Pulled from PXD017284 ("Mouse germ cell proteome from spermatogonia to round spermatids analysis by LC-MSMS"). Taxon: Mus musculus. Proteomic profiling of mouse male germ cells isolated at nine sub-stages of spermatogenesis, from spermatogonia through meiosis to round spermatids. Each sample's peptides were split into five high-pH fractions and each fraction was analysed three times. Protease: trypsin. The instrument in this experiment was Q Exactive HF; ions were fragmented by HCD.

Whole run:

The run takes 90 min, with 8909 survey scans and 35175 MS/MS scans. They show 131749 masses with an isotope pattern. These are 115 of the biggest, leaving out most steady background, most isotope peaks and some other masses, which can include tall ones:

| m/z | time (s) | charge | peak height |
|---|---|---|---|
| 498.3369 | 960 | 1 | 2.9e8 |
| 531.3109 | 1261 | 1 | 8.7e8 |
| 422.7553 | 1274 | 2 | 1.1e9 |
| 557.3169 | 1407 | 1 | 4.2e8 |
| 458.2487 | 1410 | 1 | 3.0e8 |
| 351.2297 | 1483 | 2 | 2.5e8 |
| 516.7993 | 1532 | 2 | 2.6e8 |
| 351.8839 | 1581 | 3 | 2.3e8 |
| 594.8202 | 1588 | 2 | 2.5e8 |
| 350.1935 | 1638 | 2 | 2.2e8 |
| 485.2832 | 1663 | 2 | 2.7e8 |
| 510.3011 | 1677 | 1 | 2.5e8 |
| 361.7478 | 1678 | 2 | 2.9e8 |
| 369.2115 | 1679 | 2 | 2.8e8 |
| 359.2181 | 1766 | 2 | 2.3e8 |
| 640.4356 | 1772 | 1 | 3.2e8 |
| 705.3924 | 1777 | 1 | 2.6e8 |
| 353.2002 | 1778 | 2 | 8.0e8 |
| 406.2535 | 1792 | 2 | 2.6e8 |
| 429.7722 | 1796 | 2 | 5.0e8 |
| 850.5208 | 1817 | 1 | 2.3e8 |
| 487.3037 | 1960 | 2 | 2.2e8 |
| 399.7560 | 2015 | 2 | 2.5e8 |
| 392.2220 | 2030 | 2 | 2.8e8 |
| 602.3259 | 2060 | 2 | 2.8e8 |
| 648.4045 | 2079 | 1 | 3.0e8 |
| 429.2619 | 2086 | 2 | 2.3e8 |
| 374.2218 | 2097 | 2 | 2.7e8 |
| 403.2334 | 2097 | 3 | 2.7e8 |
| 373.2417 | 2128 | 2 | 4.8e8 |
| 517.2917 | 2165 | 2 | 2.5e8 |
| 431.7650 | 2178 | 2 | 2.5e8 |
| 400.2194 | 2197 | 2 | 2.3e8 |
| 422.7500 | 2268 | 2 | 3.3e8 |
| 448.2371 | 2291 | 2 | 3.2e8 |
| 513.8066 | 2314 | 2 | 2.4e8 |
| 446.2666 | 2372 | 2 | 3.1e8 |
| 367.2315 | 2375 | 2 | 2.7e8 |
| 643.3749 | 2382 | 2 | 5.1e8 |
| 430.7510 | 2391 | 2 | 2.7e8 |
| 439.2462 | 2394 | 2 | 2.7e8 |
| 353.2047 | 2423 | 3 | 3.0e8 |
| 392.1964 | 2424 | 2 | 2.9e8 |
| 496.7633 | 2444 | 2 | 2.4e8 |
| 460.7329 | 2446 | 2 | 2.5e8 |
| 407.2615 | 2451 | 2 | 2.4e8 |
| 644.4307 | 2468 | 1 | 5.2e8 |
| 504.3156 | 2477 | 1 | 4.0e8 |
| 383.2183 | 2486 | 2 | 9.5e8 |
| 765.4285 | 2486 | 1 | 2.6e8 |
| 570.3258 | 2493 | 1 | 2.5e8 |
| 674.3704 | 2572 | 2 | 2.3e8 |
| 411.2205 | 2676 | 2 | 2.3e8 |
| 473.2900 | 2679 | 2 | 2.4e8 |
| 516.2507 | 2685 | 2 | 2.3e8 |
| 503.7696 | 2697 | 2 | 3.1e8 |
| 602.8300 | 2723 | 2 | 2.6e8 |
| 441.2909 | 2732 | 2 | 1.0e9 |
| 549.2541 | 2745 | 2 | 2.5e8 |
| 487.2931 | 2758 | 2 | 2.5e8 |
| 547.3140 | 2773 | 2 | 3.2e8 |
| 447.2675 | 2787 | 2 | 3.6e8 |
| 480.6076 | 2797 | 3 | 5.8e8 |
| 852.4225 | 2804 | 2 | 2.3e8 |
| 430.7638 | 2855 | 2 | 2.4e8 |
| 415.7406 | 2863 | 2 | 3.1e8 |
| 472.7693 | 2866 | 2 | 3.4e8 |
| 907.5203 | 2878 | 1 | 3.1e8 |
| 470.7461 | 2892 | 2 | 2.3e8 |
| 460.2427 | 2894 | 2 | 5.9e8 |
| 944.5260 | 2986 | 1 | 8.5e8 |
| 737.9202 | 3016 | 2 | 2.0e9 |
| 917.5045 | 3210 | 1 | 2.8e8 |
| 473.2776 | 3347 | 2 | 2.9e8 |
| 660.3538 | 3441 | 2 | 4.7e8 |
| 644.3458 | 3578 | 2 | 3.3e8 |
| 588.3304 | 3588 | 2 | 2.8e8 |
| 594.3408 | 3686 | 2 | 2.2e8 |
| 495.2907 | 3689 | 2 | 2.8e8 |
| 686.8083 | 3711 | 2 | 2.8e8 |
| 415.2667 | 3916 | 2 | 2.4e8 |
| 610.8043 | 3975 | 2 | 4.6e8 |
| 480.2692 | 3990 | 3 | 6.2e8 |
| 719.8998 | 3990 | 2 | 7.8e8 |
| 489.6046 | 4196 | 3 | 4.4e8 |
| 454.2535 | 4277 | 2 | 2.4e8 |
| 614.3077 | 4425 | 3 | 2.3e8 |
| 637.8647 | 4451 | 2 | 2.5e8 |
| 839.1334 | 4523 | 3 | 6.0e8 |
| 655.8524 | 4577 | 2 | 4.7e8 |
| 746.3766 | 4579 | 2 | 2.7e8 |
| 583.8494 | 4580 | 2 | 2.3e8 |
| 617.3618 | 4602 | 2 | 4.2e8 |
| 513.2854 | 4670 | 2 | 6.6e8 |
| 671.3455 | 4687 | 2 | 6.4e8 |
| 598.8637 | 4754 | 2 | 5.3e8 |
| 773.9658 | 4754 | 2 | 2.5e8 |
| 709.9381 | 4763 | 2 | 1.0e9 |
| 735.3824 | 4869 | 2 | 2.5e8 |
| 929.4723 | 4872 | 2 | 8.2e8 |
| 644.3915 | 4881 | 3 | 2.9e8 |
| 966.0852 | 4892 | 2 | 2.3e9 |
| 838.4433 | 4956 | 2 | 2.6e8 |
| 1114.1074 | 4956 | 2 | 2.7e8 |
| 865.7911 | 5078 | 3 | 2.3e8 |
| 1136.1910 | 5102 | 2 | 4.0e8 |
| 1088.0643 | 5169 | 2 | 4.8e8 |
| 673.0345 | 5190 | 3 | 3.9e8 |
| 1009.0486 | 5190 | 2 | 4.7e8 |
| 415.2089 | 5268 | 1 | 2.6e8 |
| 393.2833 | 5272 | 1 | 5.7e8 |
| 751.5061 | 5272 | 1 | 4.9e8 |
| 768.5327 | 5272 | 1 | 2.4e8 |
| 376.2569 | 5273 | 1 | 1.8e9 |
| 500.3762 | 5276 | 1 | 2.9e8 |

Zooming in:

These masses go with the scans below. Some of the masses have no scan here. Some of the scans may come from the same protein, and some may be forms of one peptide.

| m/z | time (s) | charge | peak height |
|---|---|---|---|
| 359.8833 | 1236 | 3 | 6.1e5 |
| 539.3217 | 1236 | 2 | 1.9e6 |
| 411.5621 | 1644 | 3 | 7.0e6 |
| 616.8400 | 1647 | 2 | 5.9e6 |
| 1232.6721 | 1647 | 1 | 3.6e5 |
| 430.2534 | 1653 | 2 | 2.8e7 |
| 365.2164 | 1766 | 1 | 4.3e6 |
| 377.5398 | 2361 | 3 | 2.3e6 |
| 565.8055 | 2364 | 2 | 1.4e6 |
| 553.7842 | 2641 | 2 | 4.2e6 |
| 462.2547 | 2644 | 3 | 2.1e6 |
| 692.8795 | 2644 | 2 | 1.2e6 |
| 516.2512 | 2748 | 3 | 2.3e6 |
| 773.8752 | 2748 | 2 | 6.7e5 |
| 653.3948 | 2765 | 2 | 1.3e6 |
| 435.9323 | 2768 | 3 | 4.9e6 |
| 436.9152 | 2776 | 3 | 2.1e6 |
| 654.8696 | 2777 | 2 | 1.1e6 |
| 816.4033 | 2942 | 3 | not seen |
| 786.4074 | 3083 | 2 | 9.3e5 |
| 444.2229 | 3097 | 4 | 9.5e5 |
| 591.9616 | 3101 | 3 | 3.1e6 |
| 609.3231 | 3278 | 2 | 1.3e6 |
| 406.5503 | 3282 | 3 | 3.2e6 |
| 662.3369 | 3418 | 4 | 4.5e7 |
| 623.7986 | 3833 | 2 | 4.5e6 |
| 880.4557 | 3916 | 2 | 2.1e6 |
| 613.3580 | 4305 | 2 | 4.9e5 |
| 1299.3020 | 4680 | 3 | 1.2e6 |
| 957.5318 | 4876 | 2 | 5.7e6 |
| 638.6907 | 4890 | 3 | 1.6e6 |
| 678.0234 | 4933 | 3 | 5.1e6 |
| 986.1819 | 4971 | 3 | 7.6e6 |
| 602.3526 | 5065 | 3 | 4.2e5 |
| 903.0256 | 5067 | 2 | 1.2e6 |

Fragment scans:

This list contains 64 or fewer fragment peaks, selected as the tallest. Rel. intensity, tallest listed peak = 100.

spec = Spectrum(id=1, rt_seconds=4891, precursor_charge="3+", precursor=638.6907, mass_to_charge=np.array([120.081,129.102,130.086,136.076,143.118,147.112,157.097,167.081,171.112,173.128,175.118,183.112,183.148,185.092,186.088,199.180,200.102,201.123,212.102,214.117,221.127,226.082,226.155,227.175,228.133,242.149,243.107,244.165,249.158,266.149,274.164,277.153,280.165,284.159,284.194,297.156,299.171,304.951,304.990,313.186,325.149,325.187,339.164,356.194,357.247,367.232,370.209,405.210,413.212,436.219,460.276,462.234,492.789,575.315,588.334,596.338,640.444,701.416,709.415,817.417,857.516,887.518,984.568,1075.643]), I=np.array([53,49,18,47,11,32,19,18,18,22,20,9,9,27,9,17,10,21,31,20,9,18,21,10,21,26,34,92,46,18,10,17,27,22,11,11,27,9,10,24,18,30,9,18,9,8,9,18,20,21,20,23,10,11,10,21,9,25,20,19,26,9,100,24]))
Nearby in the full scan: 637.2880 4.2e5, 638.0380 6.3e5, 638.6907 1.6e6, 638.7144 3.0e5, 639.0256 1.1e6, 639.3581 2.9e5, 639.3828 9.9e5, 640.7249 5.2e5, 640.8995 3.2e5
Top candidate: LYQGINQLPSVIQALEK
Conf.: 99%
Peaks accounted for: 129.102 y(1)-H2O; 130.086 y(1)-NH3; 136.076 immonium Y; 147.112 y(1); 249.158 a(2); 266.149 internal PSV-H2O; 277.153 b(2); 284.159 internal PSV; 299.171 internal QGI; 313.186 internal IQA; 356.194 internal INQ; 405.210 b(3); 413.212 internal QGIN; 460.276 y(4); 462.234 b(4); 492.789 y(9)++; 575.315 b(5); 588.334 y(5); 596.338 internal PSVIQA; 701.416 y(6); 817.417 b(7); 887.518 y(8); 984.568 y(9)

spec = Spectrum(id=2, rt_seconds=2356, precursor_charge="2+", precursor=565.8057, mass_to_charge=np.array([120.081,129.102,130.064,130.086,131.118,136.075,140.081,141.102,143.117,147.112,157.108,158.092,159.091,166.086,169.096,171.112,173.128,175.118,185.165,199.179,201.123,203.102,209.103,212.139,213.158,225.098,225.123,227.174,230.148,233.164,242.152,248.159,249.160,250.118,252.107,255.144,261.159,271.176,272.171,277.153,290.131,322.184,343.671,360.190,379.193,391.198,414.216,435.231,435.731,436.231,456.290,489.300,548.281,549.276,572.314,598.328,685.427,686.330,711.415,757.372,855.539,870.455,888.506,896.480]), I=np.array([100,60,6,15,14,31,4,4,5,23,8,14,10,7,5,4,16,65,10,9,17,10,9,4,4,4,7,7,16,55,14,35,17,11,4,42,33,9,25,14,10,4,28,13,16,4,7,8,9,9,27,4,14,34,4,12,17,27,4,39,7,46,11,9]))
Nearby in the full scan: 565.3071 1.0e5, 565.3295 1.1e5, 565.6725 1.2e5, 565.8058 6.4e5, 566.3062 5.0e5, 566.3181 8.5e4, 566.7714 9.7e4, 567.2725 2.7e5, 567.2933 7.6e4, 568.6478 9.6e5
Top candidate: FLLAHNYPR
Conf.: 99%
Peaks accounted for: 120.081 immonium F; 136.075 immonium Y; 157.108 y(1)-H2O; 158.092 y(1)-NH3; 175.118 y(1); 199.179 internal LL-CO; 209.103 internal AH; 227.174 internal LL; 233.164 a(2); 252.107 internal HN; 255.144 y(2)-NH3; 261.159 b(2); 272.171 y(2); 322.184 internal LAH; 343.671 y(5)++; 379.193 y(6)++; 435.231 y(3); 435.731 y(7)++; 436.231 internal LAHN; 549.276 y(4); 686.330 y(5); 757.372 y(6); 870.455 y(7)

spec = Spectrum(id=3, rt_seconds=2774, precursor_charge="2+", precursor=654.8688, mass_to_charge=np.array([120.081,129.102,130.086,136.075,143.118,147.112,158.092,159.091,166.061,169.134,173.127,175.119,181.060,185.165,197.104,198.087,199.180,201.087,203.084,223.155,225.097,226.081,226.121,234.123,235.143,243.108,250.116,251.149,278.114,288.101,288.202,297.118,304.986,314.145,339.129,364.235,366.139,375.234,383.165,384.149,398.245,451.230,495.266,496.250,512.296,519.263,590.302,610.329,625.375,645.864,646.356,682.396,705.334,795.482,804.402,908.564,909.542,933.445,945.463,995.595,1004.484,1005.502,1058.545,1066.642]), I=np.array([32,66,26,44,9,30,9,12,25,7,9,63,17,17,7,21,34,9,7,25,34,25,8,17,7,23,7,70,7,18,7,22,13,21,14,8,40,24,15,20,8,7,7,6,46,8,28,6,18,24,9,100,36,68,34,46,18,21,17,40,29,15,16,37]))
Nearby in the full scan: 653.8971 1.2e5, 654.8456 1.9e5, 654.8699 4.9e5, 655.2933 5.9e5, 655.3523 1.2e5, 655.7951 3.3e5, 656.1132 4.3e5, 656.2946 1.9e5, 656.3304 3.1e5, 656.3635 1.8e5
Top candidate: QNASLLGLHSIR
Conf.: 99%
Peaks accounted for: 158.092 y(1)-NH3; 175.119 y(1); 223.155 internal LH-CO; 225.097 b(2)-H2O; 226.081 b(2)-NH3; 243.108 b(2); 251.149 internal LH; 288.202 y(2); 297.118 b(3)-NH3; 314.145 b(3); 375.234 y(3); 383.165 b(4)-H2O; 384.149 b(4)-NH3; 398.245 y(7)++; 495.266 y(4)-NH3; 496.250 b(5)-H2O; 512.296 y(4); 625.375 y(5); 645.864 precursor-H2O++; 646.356 precursor-NH3++; 682.396 y(6); 795.482 y(7); 908.564 y(8); 995.595 y(9); 1066.642 y(10)

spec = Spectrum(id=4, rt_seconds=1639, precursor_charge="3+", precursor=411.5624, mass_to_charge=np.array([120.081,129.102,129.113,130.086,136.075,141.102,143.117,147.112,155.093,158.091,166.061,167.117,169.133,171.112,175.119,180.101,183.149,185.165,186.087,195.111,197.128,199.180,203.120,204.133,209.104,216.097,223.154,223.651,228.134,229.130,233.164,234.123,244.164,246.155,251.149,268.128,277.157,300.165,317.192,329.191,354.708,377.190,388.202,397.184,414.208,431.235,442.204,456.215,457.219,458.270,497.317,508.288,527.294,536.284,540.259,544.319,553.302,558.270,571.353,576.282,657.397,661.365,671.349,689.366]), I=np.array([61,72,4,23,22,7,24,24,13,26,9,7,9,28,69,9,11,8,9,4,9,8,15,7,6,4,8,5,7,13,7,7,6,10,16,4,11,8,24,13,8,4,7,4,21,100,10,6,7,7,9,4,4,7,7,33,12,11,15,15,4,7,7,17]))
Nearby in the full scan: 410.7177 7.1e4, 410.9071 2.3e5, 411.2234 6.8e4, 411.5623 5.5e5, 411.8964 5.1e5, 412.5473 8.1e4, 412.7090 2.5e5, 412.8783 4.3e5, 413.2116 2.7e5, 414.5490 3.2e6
Top candidate: KMQSTLINAAR
Conf.: 99%
Peaks accounted for: 129.113 immonium R; 158.091 y(1)-NH3; 175.119 y(1); 229.130 y(2)-NH3; 246.155 y(2); 300.165 y(3)-NH3; 317.192 y(3); 388.202 b(3); 414.208 y(4)-NH3; 431.235 y(4); 457.219 b(4)-H2O; 527.294 y(5)-NH3; 544.319 y(5); 558.270 b(5)-H2O; 576.282 b(5); 657.397 y(6); 661.365 a(6); 671.349 b(6)-H2O; 689.366 b(6)

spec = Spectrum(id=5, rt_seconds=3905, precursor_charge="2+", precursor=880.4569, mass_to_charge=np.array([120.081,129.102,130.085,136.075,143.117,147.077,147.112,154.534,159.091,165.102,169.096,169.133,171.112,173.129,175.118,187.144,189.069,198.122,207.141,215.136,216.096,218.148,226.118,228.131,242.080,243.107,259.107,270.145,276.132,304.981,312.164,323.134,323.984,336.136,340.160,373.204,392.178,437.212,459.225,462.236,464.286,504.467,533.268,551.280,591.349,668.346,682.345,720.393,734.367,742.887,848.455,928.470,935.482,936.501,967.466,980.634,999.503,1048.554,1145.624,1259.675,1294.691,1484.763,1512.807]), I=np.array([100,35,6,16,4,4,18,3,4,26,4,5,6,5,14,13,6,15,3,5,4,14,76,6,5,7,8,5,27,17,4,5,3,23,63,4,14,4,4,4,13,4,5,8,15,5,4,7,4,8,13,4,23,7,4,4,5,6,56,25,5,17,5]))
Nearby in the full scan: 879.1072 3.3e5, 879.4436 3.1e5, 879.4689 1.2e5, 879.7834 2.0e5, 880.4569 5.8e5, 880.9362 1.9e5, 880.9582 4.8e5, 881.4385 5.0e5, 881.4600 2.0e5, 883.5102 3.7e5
Top candidate: FQPQNPLSGAQQFVAK
Conf.: 99%
Peaks accounted for: 120.081 immonium F; 129.102 y(1)-H2O; 130.085 y(1)-NH3; 147.112 y(1); 216.096 internal SGA; 218.148 y(2); 259.107 b(2)-NH3; 276.132 b(2); 340.160 internal PQN; 437.212 internal PQNP; 464.286 y(4); 720.393 y(6); 734.367 y(14)-NH3++; 742.887 y(14)++; 848.455 y(8); 935.482 y(9); 1048.554 y(10); 1145.624 y(11); 1259.675 y(12); 1484.763 y(14)

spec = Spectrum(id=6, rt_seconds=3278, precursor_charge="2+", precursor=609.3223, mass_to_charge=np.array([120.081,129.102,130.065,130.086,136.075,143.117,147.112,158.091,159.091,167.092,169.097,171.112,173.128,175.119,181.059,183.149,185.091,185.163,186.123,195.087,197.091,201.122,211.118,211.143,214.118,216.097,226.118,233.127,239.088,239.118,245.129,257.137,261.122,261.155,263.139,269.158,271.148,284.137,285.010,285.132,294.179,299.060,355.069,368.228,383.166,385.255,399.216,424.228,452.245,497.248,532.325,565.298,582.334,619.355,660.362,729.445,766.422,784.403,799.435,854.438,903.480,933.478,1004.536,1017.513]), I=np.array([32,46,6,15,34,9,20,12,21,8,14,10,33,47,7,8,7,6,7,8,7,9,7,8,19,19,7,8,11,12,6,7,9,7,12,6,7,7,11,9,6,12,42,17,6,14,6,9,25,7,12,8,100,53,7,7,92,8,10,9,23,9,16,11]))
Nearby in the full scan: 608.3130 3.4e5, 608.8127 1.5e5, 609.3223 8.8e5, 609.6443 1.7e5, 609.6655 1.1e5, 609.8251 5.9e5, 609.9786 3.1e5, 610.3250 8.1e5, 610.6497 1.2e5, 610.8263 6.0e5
Top candidate: VNTHFSFPLR
Conf.: 99%
Peaks accounted for: 120.081 immonium F; 158.091 y(1)-NH3; 175.119 y(1); 186.123 a(2); 197.091 b(2)-NH3; 214.118 b(2); 368.228 y(3)-NH3; 385.255 y(3); 452.245 y(7)++; 532.325 y(4); 619.355 y(5); 766.422 y(6); 903.480 y(7); 1004.536 y(8)

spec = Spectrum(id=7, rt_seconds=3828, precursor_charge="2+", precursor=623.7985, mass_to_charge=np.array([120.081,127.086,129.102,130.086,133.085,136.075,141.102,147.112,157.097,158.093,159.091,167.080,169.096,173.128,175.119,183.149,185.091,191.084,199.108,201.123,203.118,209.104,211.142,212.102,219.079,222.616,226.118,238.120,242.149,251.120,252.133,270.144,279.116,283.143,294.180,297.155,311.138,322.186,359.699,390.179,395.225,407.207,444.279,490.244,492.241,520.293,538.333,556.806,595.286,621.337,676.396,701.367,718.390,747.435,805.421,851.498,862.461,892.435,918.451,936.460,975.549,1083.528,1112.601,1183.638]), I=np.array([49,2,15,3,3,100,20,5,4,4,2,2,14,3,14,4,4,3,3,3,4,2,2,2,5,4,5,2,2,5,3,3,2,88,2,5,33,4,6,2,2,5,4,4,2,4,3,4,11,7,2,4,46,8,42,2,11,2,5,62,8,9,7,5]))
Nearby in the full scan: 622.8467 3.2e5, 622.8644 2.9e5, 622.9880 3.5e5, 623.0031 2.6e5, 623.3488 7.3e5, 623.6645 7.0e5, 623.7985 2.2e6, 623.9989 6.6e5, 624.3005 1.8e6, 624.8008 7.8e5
Top candidate: YFMSPTLTMR
Conf.: 99%
Peaks accounted for: 120.081 immonium F; 136.075 immonium Y; 157.097 internal SP-CO; 158.093 y(1)-NH3; 167.080 internal SP-H2O; 175.119 y(1); 185.091 internal SP; 191.084 internal MS-CO; 199.108 internal PT; 219.079 internal MS; 251.120 internal FM-CO; 279.116 internal FM; 283.143 a(2); 311.138 b(2); 359.699 y(6)++; 390.179 y(3)-NH3; 407.207 y(3); 520.293 y(4); 621.337 y(5); 701.367 y(6)-NH3; 718.390 y(6); 805.421 y(7); 918.451 y(8)-H2O; 936.460 y(8); 1083.528 y(9)

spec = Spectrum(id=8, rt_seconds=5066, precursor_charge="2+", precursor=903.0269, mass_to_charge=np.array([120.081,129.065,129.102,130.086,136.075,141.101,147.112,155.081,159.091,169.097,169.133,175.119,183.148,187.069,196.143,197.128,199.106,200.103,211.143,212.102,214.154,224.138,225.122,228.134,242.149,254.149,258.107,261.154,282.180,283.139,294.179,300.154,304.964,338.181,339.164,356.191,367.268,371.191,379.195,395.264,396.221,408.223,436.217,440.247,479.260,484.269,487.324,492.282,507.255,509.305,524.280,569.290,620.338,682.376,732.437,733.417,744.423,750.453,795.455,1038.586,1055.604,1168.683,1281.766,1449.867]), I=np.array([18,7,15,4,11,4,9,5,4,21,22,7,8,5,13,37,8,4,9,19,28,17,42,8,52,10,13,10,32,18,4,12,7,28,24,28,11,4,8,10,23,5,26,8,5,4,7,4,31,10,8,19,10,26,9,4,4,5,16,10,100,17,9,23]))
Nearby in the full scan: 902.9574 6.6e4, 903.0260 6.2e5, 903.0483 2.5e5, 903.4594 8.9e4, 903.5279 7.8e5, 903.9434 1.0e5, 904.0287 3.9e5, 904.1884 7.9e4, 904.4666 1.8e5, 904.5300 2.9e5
Top candidate: QLNPALIPTLQELLNK
Conf.: 99%
Peaks accounted for: 129.102 y(1)-H2O; 130.086 y(1)-NH3; 141.101 internal PA-CO; 147.112 y(1); 169.097 internal PA; 183.148 internal IP-CO; 199.106 internal PT; 211.143 internal IP; 212.102 internal NP; 214.154 a(2); 224.138 b(2)-H2O; 225.122 b(2)-NH3; 228.134 internal LN; 242.149 b(2); 258.107 internal QE; 261.154 y(2); 282.180 internal PAL; 283.139 internal NPA; 338.181 b(3)-H2O; 339.164 b(3)-NH3; 356.191 b(3); 371.191 internal LQE; 395.264 internal PALI; 396.221 internal LNPA; 436.217 b(4)-NH3; 440.247 internal PTLQ; 487.324 y(4); 507.255 b(5)-NH3; 524.280 b(5); 569.290 internal PTLQE; 620.338 b(6)-NH3; 682.376 internal PTLQEL; 732.437 b(7)-H2O; 733.417 b(7)-NH3; 744.423 y(6); 750.453 b(7); 1038.586 y(9)-NH3; 1055.604 y(9); 1168.683 y(10); 1281.766 y(11); 1449.867 y(13)

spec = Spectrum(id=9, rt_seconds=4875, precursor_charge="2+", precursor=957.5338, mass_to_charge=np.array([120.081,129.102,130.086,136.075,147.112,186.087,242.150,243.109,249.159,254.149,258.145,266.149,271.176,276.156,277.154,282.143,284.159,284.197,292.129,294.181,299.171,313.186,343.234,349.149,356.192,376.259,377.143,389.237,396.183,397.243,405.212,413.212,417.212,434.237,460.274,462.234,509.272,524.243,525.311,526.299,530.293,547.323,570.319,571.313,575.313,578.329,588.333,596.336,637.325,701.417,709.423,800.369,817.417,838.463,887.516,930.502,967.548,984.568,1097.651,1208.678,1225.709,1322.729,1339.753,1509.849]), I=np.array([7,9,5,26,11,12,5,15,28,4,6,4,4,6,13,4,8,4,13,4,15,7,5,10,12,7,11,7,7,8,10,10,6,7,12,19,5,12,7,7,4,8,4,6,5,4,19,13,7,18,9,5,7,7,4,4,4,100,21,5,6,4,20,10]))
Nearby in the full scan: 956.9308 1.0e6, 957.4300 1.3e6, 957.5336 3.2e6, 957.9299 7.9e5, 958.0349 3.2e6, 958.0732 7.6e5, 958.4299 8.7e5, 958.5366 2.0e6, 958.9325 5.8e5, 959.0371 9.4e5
Same neutral mass as scan 1, in a different charge state and at about the same time. The peaks in common include scan 1's b(5), b(7), y(1), y(4), y(5), y(6), y(8) and y(9).
Top candidate: LYQGINQLPSVIQALEK
Conf.: 99%
Peaks accounted for: 129.102 y(1)-H2O; 130.086 y(1)-NH3; 136.075 immonium Y; 147.112 y(1); 186.087 internal QG; 242.150 internal QL; 243.109 internal NQ; 249.159 a(2); 258.145 y(2)-H2O; 266.149 internal PSV-H2O; 276.156 y(2); 277.154 b(2); 284.159 internal PSV; 292.129 internal YQ; 299.171 internal QGI; 313.186 internal IQA; 349.149 internal YQG; 356.192 internal INQ; 389.237 y(3); 397.243 internal LPSV; 405.212 b(3); 413.212 internal QGIN; 434.237 a(4); 460.274 y(4); 462.234 b(4); 547.323 a(5); 570.319 y(5)-H2O; 575.313 b(5); 588.333 y(5); 596.336 internal PSVIQA; 701.417 y(6); 817.417 b(7); 887.516 y(8); 930.502 b(8); 967.548 y(9)-NH3; 984.568 y(9); 1097.651 y(10); 1208.678 y(11)-NH3; 1225.709 y(11); 1322.729 y(12)-NH3; 1339.753 y(12); 1509.849 y(14)

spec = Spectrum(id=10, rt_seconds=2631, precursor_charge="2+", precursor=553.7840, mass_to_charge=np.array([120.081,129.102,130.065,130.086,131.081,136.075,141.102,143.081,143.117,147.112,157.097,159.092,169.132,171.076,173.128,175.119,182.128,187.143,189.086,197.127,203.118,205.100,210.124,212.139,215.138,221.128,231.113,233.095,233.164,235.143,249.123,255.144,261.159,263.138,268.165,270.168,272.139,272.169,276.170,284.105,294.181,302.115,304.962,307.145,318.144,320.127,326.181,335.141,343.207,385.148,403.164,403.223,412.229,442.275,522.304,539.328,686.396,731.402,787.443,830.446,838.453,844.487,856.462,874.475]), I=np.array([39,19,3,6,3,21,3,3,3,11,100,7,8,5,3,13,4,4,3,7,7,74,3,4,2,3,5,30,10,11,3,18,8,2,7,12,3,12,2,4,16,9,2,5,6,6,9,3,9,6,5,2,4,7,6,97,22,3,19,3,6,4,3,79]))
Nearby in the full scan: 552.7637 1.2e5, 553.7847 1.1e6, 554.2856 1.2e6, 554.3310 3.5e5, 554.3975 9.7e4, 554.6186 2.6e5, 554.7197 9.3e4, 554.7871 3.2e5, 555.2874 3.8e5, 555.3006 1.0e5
Top candidate: TMSTFPVAPR
Conf.: 99%
Peaks accounted for: 120.081 immonium F; 169.132 internal PV-CO; 171.076 internal ST-H2O; 175.119 y(1); 189.086 internal ST; 197.127 internal PV; 205.100 a(2); 221.128 internal TF-CO; 231.113 internal TF-H2O; 233.095 b(2); 249.123 internal TF; 255.144 y(2)-NH3; 268.165 internal PVA; 270.168 y(5)++; 272.169 y(2); 302.115 b(3)-H2O; 320.127 b(3); 326.181 y(3)-NH3; 343.207 y(3); 403.164 b(4)-H2O; 442.275 y(4); 522.304 y(5)-NH3; 539.328 y(5); 686.396 y(6); 787.443 y(7); 856.462 y(8)-H2O; 874.475 y(8)

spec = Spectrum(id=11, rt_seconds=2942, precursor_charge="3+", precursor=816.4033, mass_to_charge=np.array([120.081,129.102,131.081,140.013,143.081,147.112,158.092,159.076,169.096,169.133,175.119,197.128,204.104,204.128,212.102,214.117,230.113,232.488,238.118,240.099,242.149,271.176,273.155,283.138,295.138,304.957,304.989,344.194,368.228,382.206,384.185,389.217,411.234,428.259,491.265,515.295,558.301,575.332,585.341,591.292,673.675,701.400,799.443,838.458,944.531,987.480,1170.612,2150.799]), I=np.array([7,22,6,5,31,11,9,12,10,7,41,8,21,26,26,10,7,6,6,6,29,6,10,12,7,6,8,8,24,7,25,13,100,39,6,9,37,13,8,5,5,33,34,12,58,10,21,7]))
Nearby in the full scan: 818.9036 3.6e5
Top candidate: no confident match

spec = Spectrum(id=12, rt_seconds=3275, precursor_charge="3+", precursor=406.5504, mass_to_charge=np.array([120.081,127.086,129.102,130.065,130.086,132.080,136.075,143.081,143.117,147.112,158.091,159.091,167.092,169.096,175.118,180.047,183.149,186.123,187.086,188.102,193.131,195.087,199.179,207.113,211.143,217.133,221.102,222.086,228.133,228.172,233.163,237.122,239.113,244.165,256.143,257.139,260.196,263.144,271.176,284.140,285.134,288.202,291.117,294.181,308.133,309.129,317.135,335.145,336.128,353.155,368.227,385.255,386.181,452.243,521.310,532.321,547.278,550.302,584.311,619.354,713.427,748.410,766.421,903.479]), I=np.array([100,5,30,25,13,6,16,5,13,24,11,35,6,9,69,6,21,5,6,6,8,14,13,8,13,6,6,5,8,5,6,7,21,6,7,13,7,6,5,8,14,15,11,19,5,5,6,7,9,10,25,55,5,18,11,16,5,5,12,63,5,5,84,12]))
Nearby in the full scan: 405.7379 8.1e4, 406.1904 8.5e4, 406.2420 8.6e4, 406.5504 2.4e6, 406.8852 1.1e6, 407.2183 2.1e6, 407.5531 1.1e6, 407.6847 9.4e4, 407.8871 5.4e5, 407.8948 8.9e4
Same neutral mass as scan 6, at another charge and at about the same time. Recurring here: that scan's y(1), y(3), y(4), y(5), y(6), y(7) and y(7)++.
Top candidate: VNTHFSFPLR
Conf.: 99%
Peaks accounted for: 120.081 immonium F; 158.091 y(1)-NH3; 175.118 y(1); 183.149 internal PL-CO; 186.123 a(2); 193.131 y(3)++; 211.143 internal PL; 221.102 internal TH-H2O; 239.113 internal TH; 257.139 internal HF-CO; 271.176 y(2)-NH3; 285.134 internal HF; 288.202 y(2); 335.145 internal NTH-H2O; 353.155 internal NTH; 368.227 y(3)-NH3; 385.255 y(3); 386.181 internal THF; 452.243 y(7)++; 532.321 y(4); 619.354 y(5); 748.410 y(6)-H2O; 766.421 y(6); 903.479 y(7)

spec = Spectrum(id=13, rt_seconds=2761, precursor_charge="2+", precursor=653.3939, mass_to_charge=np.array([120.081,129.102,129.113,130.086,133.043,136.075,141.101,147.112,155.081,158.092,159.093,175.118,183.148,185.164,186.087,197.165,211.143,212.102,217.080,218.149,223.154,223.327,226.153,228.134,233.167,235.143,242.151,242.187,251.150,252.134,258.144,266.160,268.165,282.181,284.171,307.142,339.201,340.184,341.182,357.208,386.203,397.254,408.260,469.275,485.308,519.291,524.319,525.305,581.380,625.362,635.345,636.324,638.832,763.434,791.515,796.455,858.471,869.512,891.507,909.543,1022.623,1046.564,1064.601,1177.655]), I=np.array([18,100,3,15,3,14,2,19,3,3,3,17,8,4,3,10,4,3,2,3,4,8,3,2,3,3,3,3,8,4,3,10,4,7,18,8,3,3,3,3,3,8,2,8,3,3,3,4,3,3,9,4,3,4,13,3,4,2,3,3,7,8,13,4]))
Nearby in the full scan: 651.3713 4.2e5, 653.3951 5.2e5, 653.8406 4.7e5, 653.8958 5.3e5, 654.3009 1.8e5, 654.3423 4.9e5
Top candidate: KIDSAPLALLHK
Conf.: 99%
Peaks accounted for: 129.102 y(1)-H2O; 130.086 y(1)-NH3; 147.112 y(1); 242.187 b(2); 266.160 y(2)-H2O; 282.181 internal APL; 284.171 y(2); 339.201 b(3)-H2O; 340.184 b(3)-NH3; 357.208 b(3); 397.254 y(3); 581.380 y(5); 791.515 y(7); 796.455 b(8); 909.543 b(9); 1022.623 b(10); 1064.601 y(10)

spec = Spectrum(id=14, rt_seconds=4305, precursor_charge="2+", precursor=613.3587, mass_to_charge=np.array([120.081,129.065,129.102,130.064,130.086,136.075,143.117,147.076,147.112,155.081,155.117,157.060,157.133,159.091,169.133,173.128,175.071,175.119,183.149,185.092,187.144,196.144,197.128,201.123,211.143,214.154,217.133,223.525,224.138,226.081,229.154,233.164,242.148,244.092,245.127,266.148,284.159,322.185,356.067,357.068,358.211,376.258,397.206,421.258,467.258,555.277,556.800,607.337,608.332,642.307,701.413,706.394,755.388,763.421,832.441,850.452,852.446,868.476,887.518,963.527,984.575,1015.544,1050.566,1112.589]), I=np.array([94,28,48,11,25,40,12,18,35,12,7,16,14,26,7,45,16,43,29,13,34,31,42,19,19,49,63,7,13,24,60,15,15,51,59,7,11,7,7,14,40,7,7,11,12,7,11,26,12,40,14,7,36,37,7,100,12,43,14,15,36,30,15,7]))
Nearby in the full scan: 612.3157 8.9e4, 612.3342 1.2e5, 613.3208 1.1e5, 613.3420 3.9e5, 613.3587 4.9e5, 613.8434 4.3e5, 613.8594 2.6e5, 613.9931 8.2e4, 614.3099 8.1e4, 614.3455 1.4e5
Relative to scan 1, this peptide measures about 688.35 Da lighter. Recurring here: that scan's y(1), y(6), y(8) and y(9).
Top candidate: QLPSVIQALEK
Conf.: 75%
Could also be: anything else (confidence 25%)
Peaks accounted for: 129.102 y(1)-H2O; 130.086 y(1)-NH3; 147.112 y(1); 214.154 a(2); 224.138 b(2)-H2O; 242.148 b(2); 701.413 y(6); 887.518 y(8); 984.575 y(9)

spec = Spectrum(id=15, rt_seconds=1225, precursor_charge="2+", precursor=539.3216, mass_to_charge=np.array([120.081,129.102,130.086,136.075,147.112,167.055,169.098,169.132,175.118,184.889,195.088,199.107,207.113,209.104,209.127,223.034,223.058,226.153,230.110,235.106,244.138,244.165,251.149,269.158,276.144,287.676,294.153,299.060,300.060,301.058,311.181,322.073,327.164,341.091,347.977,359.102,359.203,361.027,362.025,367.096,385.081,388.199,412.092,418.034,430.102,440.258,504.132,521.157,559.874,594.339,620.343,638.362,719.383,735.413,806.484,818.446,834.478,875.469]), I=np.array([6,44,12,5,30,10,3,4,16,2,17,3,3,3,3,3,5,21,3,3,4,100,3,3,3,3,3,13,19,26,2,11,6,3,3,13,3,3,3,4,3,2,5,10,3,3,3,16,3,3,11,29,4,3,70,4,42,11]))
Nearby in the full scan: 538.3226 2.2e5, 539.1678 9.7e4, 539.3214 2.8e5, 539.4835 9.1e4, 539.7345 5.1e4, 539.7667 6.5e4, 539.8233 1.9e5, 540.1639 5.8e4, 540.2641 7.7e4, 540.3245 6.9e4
Top candidate: RVPSPTPVPK
Conf.: 99%
Peaks accounted for: 129.102 y(1)-H2O; 130.086 y(1)-NH3; 147.112 y(1); 226.153 y(2)-H2O; 244.165 y(2); 269.158 b(5)++; 311.181 y(6)-NH3++; 359.203 b(7)-H2O++; 440.258 b(4); 620.343 b(6)-H2O; 638.362 b(6); 735.413 b(7); 806.484 a(8); 834.478 b(8)

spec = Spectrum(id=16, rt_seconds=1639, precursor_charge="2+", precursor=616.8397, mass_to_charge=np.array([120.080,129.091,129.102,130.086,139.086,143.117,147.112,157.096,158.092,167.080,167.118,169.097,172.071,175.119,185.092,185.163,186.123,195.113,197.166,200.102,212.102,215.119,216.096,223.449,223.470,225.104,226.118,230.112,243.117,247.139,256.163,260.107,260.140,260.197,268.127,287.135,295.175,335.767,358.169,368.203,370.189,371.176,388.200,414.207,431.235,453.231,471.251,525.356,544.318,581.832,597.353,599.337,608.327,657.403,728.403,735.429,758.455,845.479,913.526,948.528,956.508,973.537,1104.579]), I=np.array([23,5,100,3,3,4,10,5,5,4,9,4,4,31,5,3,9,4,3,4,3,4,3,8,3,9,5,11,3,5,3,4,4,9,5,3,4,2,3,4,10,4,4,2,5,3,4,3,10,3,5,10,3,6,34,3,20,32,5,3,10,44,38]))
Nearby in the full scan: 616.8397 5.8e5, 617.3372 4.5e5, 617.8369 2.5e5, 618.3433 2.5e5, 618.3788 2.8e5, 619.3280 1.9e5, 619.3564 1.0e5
Same neutral mass as scan 4, at another charge and at about the same time. Recurring here: that scan's b(3), y(1), y(4), y(5) and y(6).
Top candidate: KMQSTLINAAR
Conf.: 99%
Peaks accounted for: 158.092 y(1)-NH3; 175.119 y(1); 243.117 b(2)-NH3; 260.140 b(2); 370.189 b(3)-H2O; 371.176 b(3)-NH3; 388.200 b(3); 414.207 y(4)-NH3; 431.235 y(4); 544.318 y(5); 608.327 precursor-NH3++; 657.403 y(6); 758.455 y(7); 845.479 y(8); 956.508 y(9)-NH3; 973.537 y(9); 1104.579 y(10)

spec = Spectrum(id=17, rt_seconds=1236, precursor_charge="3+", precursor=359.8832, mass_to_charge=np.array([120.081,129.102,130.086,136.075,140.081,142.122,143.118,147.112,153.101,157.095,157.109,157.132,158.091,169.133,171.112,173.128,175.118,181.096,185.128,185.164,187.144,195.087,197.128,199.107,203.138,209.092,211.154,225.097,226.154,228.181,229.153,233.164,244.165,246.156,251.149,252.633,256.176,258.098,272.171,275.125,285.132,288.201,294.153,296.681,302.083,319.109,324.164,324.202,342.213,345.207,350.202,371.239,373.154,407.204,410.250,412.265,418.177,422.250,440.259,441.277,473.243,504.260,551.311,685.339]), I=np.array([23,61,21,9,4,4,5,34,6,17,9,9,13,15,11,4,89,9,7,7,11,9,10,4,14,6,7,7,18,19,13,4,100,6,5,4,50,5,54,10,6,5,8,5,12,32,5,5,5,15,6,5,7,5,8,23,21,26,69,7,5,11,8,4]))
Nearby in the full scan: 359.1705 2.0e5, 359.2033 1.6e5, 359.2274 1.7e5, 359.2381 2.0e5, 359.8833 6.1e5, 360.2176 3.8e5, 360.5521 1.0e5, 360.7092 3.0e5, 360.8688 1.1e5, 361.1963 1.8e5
The same neutral mass as scan 15, at another charge and at about the same time. Shared peaks include that scan's b(4), y(1) and y(2).
Top candidate: RVPSPTPVPK
Conf.: 90%
Peaks accounted for: 120.081 b(2)-NH3++; 129.102 y(1)-H2O; 130.086 y(1)-NH3; 147.112 y(1); 226.154 y(2)-H2O; 228.181 a(2); 244.165 y(2); 256.176 b(2); 412.265 a(4); 422.250 b(4)-H2O; 440.259 b(4)

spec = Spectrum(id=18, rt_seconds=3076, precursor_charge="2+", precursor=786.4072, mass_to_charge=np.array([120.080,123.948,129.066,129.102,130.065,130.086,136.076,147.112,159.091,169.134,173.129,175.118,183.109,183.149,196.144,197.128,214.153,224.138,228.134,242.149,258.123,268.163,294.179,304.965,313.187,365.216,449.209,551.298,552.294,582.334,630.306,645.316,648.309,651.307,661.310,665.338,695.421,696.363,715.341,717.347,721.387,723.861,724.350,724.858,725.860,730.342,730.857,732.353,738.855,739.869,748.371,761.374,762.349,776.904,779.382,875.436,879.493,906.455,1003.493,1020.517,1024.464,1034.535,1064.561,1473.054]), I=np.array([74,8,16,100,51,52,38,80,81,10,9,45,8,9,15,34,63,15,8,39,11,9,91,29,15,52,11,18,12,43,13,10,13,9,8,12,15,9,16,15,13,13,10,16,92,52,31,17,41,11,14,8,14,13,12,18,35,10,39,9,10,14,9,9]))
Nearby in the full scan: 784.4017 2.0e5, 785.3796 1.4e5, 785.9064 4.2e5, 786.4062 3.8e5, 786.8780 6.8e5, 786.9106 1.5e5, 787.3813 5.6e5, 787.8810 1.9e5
Top candidate: QLASHQNIQWAFK as its M+1 isotope
Conf.: 99%
Peaks accounted for: 120.080 immonium F; 129.102 y(1)-H2O; 130.086 y(1)-NH3; 147.112 y(1); 159.091 immonium W; 214.153 a(2); 224.138 b(2)-H2O; 228.134 internal NI; 242.149 b(2); 258.123 internal WA; 294.179 y(2); 313.187 b(3); 365.216 y(3); 551.298 y(4); 630.306 b(11)-H2O++; 648.309 b(6)-NH3; 665.338 b(6); 761.374 b(7)-H2O; 762.349 b(7)-NH3; 776.904 precursor-H2O++; 779.382 b(7); 875.436 b(8)-NH3; 1003.493 b(9)-NH3; 1020.517 b(9); 1034.535 y(8)

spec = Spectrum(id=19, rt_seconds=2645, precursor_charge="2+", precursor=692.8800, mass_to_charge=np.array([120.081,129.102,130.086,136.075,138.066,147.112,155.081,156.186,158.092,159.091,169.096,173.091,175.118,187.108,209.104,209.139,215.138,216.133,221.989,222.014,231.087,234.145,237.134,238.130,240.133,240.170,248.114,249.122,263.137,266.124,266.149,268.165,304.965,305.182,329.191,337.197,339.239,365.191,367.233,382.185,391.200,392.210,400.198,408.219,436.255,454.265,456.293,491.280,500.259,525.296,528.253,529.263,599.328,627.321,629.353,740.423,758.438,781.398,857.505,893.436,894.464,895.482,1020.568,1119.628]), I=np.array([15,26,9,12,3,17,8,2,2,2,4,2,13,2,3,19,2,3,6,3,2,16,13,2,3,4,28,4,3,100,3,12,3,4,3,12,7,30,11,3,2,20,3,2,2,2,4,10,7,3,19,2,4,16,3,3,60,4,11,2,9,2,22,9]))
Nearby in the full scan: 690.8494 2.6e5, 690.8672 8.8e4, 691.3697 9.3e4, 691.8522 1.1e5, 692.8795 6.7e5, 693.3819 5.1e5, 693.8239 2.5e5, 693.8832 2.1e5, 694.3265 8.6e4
Top candidate: GAHVYVPGIVSASK
Conf.: 99%
Peaks accounted for: 129.102 y(1)-H2O; 130.086 y(1)-NH3; 136.075 immonium Y; 147.112 y(1); 155.081 internal PG; 169.096 internal VS-H2O; 187.108 internal VS; 209.104 internal AH; 209.139 internal HV-CO; 216.133 y(2)-H2O; 234.145 y(2); 237.134 internal HV; 238.130 a(3); 248.114 b(3)-H2O; 263.137 internal VY; 266.124 b(3); 268.165 internal PGI; 305.182 y(3); 337.197 a(4); 365.191 b(4); 367.233 internal VPGI; 391.200 b(8)++; 392.210 y(4); 400.198 internal HVY; 454.265 internal PGIVS; 491.280 y(5); 500.259 a(5); 528.253 b(5); 599.328 a(6); 627.321 b(6); 740.423 y(8)-H2O; 758.438 y(8); 781.398 b(8); 857.505 y(9); 1020.568 y(10); 1119.628 y(11)

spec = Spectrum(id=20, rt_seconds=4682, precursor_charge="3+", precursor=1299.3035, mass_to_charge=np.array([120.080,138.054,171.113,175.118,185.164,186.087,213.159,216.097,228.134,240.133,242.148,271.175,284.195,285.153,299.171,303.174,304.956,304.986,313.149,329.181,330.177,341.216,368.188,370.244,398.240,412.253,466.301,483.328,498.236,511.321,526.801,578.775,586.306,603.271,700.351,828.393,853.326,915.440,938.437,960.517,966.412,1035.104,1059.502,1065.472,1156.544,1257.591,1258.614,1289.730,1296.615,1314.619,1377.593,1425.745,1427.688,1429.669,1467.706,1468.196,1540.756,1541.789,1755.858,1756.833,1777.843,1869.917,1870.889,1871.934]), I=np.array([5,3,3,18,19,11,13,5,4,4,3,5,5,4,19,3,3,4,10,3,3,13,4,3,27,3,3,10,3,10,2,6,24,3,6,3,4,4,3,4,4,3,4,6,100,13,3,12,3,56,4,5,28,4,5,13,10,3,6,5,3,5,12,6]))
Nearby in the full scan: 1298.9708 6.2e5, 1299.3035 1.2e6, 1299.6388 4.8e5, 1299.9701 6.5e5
Top candidate: LVQGISFSQPTC[Carbamidomethyl]PEHMLVNSQLLGTPGSSQNPWQR as its M+2 isotope
Conf.: 95%
Peaks accounted for: 120.080 immonium F; 171.113 internal GI; 175.118 y(1); 185.164 a(2); 186.087 internal QG; 213.159 b(2); 216.097 internal SQ; 228.134 internal VQ; 242.148 internal QL; 284.195 internal LLG; 285.153 internal VQG; 299.171 internal QGI; 303.174 y(2); 313.149 internal SQP; 329.181 internal SQL; 341.216 b(3); 370.244 a(4); 398.240 b(4); 412.253 internal QLLG; 483.328 a(5); 511.321 b(5); 578.775 y(10)++; 586.306 y(4); 700.351 y(5); 915.440 y(7); 960.517 b(9); 1059.502 y(9); 1156.544 y(10); 1257.591 y(11); 1296.615 y(12)-H2O; 1314.619 y(12); 1427.688 y(13); 1467.706 y(26)++; 1468.196 y(26)++ isotope; 1540.756 y(14); 1755.858 y(16); 1869.917 y(17)

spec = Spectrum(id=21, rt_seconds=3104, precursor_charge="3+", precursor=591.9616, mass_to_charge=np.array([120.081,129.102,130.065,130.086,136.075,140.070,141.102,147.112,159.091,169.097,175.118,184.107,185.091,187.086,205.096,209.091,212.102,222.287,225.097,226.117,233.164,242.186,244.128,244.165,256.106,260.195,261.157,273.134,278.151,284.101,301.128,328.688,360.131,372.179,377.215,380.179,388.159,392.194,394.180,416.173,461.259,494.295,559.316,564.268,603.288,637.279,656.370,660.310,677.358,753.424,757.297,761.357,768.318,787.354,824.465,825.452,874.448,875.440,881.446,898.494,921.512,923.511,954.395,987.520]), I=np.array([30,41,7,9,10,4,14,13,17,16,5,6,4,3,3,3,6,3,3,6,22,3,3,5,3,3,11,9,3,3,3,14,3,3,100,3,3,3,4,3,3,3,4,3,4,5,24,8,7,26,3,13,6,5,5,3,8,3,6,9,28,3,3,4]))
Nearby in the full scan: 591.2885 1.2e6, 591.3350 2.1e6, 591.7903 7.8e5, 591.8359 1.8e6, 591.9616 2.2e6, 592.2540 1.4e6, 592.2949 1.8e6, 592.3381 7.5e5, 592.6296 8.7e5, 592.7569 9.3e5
Top candidate: DKQMFHIITGPNMGGK
Conf.: 99%
Peaks accounted for: 120.081 immonium F; 129.102 y(1)-H2O; 130.086 y(1)-NH3; 147.112 y(1); 226.117 b(2)-H2O; 244.128 b(2); 261.157 y(3); 360.131 internal NMGG; 372.179 y(8)-H2O++; 392.194 y(4); 394.180 b(6)++; 416.173 internal MFH; 603.288 y(6); 660.310 y(7); 761.357 y(8); 787.354 b(6); 874.448 y(9); 987.520 y(10)

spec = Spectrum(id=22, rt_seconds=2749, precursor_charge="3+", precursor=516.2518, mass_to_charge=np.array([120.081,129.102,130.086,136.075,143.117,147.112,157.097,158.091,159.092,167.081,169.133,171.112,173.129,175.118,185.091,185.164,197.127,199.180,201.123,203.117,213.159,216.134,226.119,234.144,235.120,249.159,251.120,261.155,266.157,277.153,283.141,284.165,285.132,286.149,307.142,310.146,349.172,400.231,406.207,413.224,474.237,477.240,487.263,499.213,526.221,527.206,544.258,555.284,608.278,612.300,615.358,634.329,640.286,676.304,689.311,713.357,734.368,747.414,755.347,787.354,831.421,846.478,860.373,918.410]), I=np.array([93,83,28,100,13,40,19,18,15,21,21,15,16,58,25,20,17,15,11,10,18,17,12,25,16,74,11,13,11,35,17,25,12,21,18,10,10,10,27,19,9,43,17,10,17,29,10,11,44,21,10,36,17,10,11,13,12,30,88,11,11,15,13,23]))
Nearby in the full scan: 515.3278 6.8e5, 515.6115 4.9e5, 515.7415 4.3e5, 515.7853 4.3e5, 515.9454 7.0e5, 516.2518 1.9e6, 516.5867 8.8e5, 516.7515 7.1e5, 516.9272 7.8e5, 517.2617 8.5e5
Top candidate: QMFHIITGPNM[Oxidation]GGK
Conf.: 90%
Peaks accounted for: 120.081 immonium F; 129.102 y(1)-H2O; 130.086 y(1)-NH3; 147.112 y(1); 261.155 y(3); 310.146 y(6)++; 526.221 b(4)-H2O; 527.206 b(4)-NH3; 555.284 y(6)-CH4SO; 640.286 b(5)-NH3; 676.304 y(7); 713.357 y(8)-CH4SO

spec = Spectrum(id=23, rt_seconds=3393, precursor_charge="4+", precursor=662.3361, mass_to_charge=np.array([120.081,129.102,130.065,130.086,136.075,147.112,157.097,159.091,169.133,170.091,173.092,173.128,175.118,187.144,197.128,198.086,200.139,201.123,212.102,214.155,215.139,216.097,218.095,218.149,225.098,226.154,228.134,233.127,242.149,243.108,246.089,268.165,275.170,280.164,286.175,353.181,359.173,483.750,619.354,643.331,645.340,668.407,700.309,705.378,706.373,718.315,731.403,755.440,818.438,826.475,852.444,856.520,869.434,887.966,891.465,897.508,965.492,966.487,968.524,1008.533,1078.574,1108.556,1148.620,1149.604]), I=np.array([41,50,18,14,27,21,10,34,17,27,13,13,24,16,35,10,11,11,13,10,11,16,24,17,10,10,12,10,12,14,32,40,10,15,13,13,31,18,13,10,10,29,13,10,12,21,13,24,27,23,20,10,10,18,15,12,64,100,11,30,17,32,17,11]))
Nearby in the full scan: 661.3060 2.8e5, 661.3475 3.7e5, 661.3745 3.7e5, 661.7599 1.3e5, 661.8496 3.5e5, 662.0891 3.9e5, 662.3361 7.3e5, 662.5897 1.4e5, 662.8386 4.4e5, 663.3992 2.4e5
Top candidate: GSTN[Deamidated]LGVNQAGFTLHSAVYAARPDAK
Conf.: 40%
Could also be: GSTNLGVN[Deamidated]QAGFTLHSAVYAARPDAK (confidence 40%); GSTNLGVNQAGFTLHSAVYAARPDAK as its M+1 isotope (confidence 10%); anything else (confidence 10%)
Peaks accounted for under the best match: 120.081 immonium F; 129.102 y(1)-H2O; 130.086 y(1)-NH3; 136.075 immonium Y; 147.112 y(1); 200.139 y(2)-H2O; 201.123 y(2)-NH3; 218.149 y(2); 643.331 y(12)++; 852.444 y(16)++; 869.434 b(18)-H2O++; 887.966 y(17)++; 891.465 y(8); 1148.620 y(11)

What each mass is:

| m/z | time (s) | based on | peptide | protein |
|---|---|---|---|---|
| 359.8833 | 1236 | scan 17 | RVPSPTPVPK | Srrm2 |
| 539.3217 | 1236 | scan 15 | RVPSPTPVPK | Srrm2 |
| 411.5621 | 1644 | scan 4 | KMQSTLINAAR | Msh2 |
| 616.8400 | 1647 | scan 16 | KMQSTLINAAR | Msh2 |
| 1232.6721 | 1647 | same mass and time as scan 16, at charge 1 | KMQSTLINAAR | Msh2 |
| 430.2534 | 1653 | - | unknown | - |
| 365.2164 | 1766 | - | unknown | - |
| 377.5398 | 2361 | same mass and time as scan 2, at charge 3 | FLLAHNYPR | Usp34 |
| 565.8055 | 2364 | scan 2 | FLLAHNYPR | Usp34 |
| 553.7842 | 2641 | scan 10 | TMSTFPVAPR | Dhx37 |
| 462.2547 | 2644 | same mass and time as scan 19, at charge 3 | GAHVYVPGIVSASK | Nsun6 |
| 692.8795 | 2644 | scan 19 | GAHVYVPGIVSASK | Nsun6 |
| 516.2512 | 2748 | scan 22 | QMFHIITGPNM[Oxidation]GGK | Msh2 |
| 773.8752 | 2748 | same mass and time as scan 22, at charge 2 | QMFHIITGPNM[Oxidation]GGK | Msh2 |
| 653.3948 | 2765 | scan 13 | KIDSAPLALLHK | Chek1 |
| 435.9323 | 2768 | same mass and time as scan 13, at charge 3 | KIDSAPLALLHK | Chek1 |
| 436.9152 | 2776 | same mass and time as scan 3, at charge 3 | QNASLLGLHSIR | Nsun6 |
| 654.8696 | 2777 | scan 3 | QNASLLGLHSIR | Nsun6 |
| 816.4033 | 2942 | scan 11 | unknown | - |
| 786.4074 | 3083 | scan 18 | QLASHQNIQWAFK as its M+1 isotope | Usp34 |
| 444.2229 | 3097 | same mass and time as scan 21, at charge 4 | DKQMFHIITGPNMGGK | Msh2 |
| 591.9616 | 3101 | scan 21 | DKQMFHIITGPNMGGK | Msh2 |
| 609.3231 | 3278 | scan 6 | VNTHFSFPLR | Usp34 |
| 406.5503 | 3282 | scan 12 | VNTHFSFPLR | Usp34 |
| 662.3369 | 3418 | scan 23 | GSTN[Deamidated]LGVNQAGFTLHSAVYAARPDAK (modification uncertain) | Add1 |
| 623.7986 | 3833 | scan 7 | YFMSPTLTMR | Usp34 |
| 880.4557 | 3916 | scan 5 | FQPQNPLSGAQQFVAK | Tada1 |
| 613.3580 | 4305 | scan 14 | QLPSVIQALEK (uncertain) | Msh2, if the peptide is right |
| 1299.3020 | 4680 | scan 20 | LVQGISFSQPTC[Carbamidomethyl]PEHMLVNSQLLGTPGSSQNPWQR as its M+2 isotope | Chek1 |
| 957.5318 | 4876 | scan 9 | LYQGINQLPSVIQALEK | Msh2 |
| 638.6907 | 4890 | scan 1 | LYQGINQLPSVIQALEK | Msh2 |
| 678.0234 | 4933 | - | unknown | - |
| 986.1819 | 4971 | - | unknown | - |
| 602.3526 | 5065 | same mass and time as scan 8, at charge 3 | QLNPALIPTLQELLNK | Usp34 |
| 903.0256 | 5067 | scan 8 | QLNPALIPTLQELLNK | Usp34 |

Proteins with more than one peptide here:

- Scans 1, 4, 9, 16, 21 and 22: 4 peptides of DNA mismatch repair protein Msh2 (Msh2, P43247). These scans cover residues 407-423, 491-501 and 660-675 of its 935 residues. Scan 14 may belong here too.
- Scans 2, 6, 7, 8, 12 and 18: 5 peptides of Ubiquitin carboxyl-terminal hydrolase 34 (Usp34, Q6ZQ93). These scans cover residues 321-330, 2140-2149, 2708-2716, 2908-2920 and 3344-3359 of its 3582 residues.
- Scans 3 and 19: 2 peptides of tRNA (cytosine(72)-C(5))-methyltransferase NSUN6 (Nsun6, Q7TS68). These scans cover residues 127-140 and 277-288 of its 476 residues.
- Scans 13 and 20: 2 peptides of Serine/threonine-protein kinase Chk1 (Chek1, O35280). These scans cover residues 233-244 and 338-372 of its 476 residues.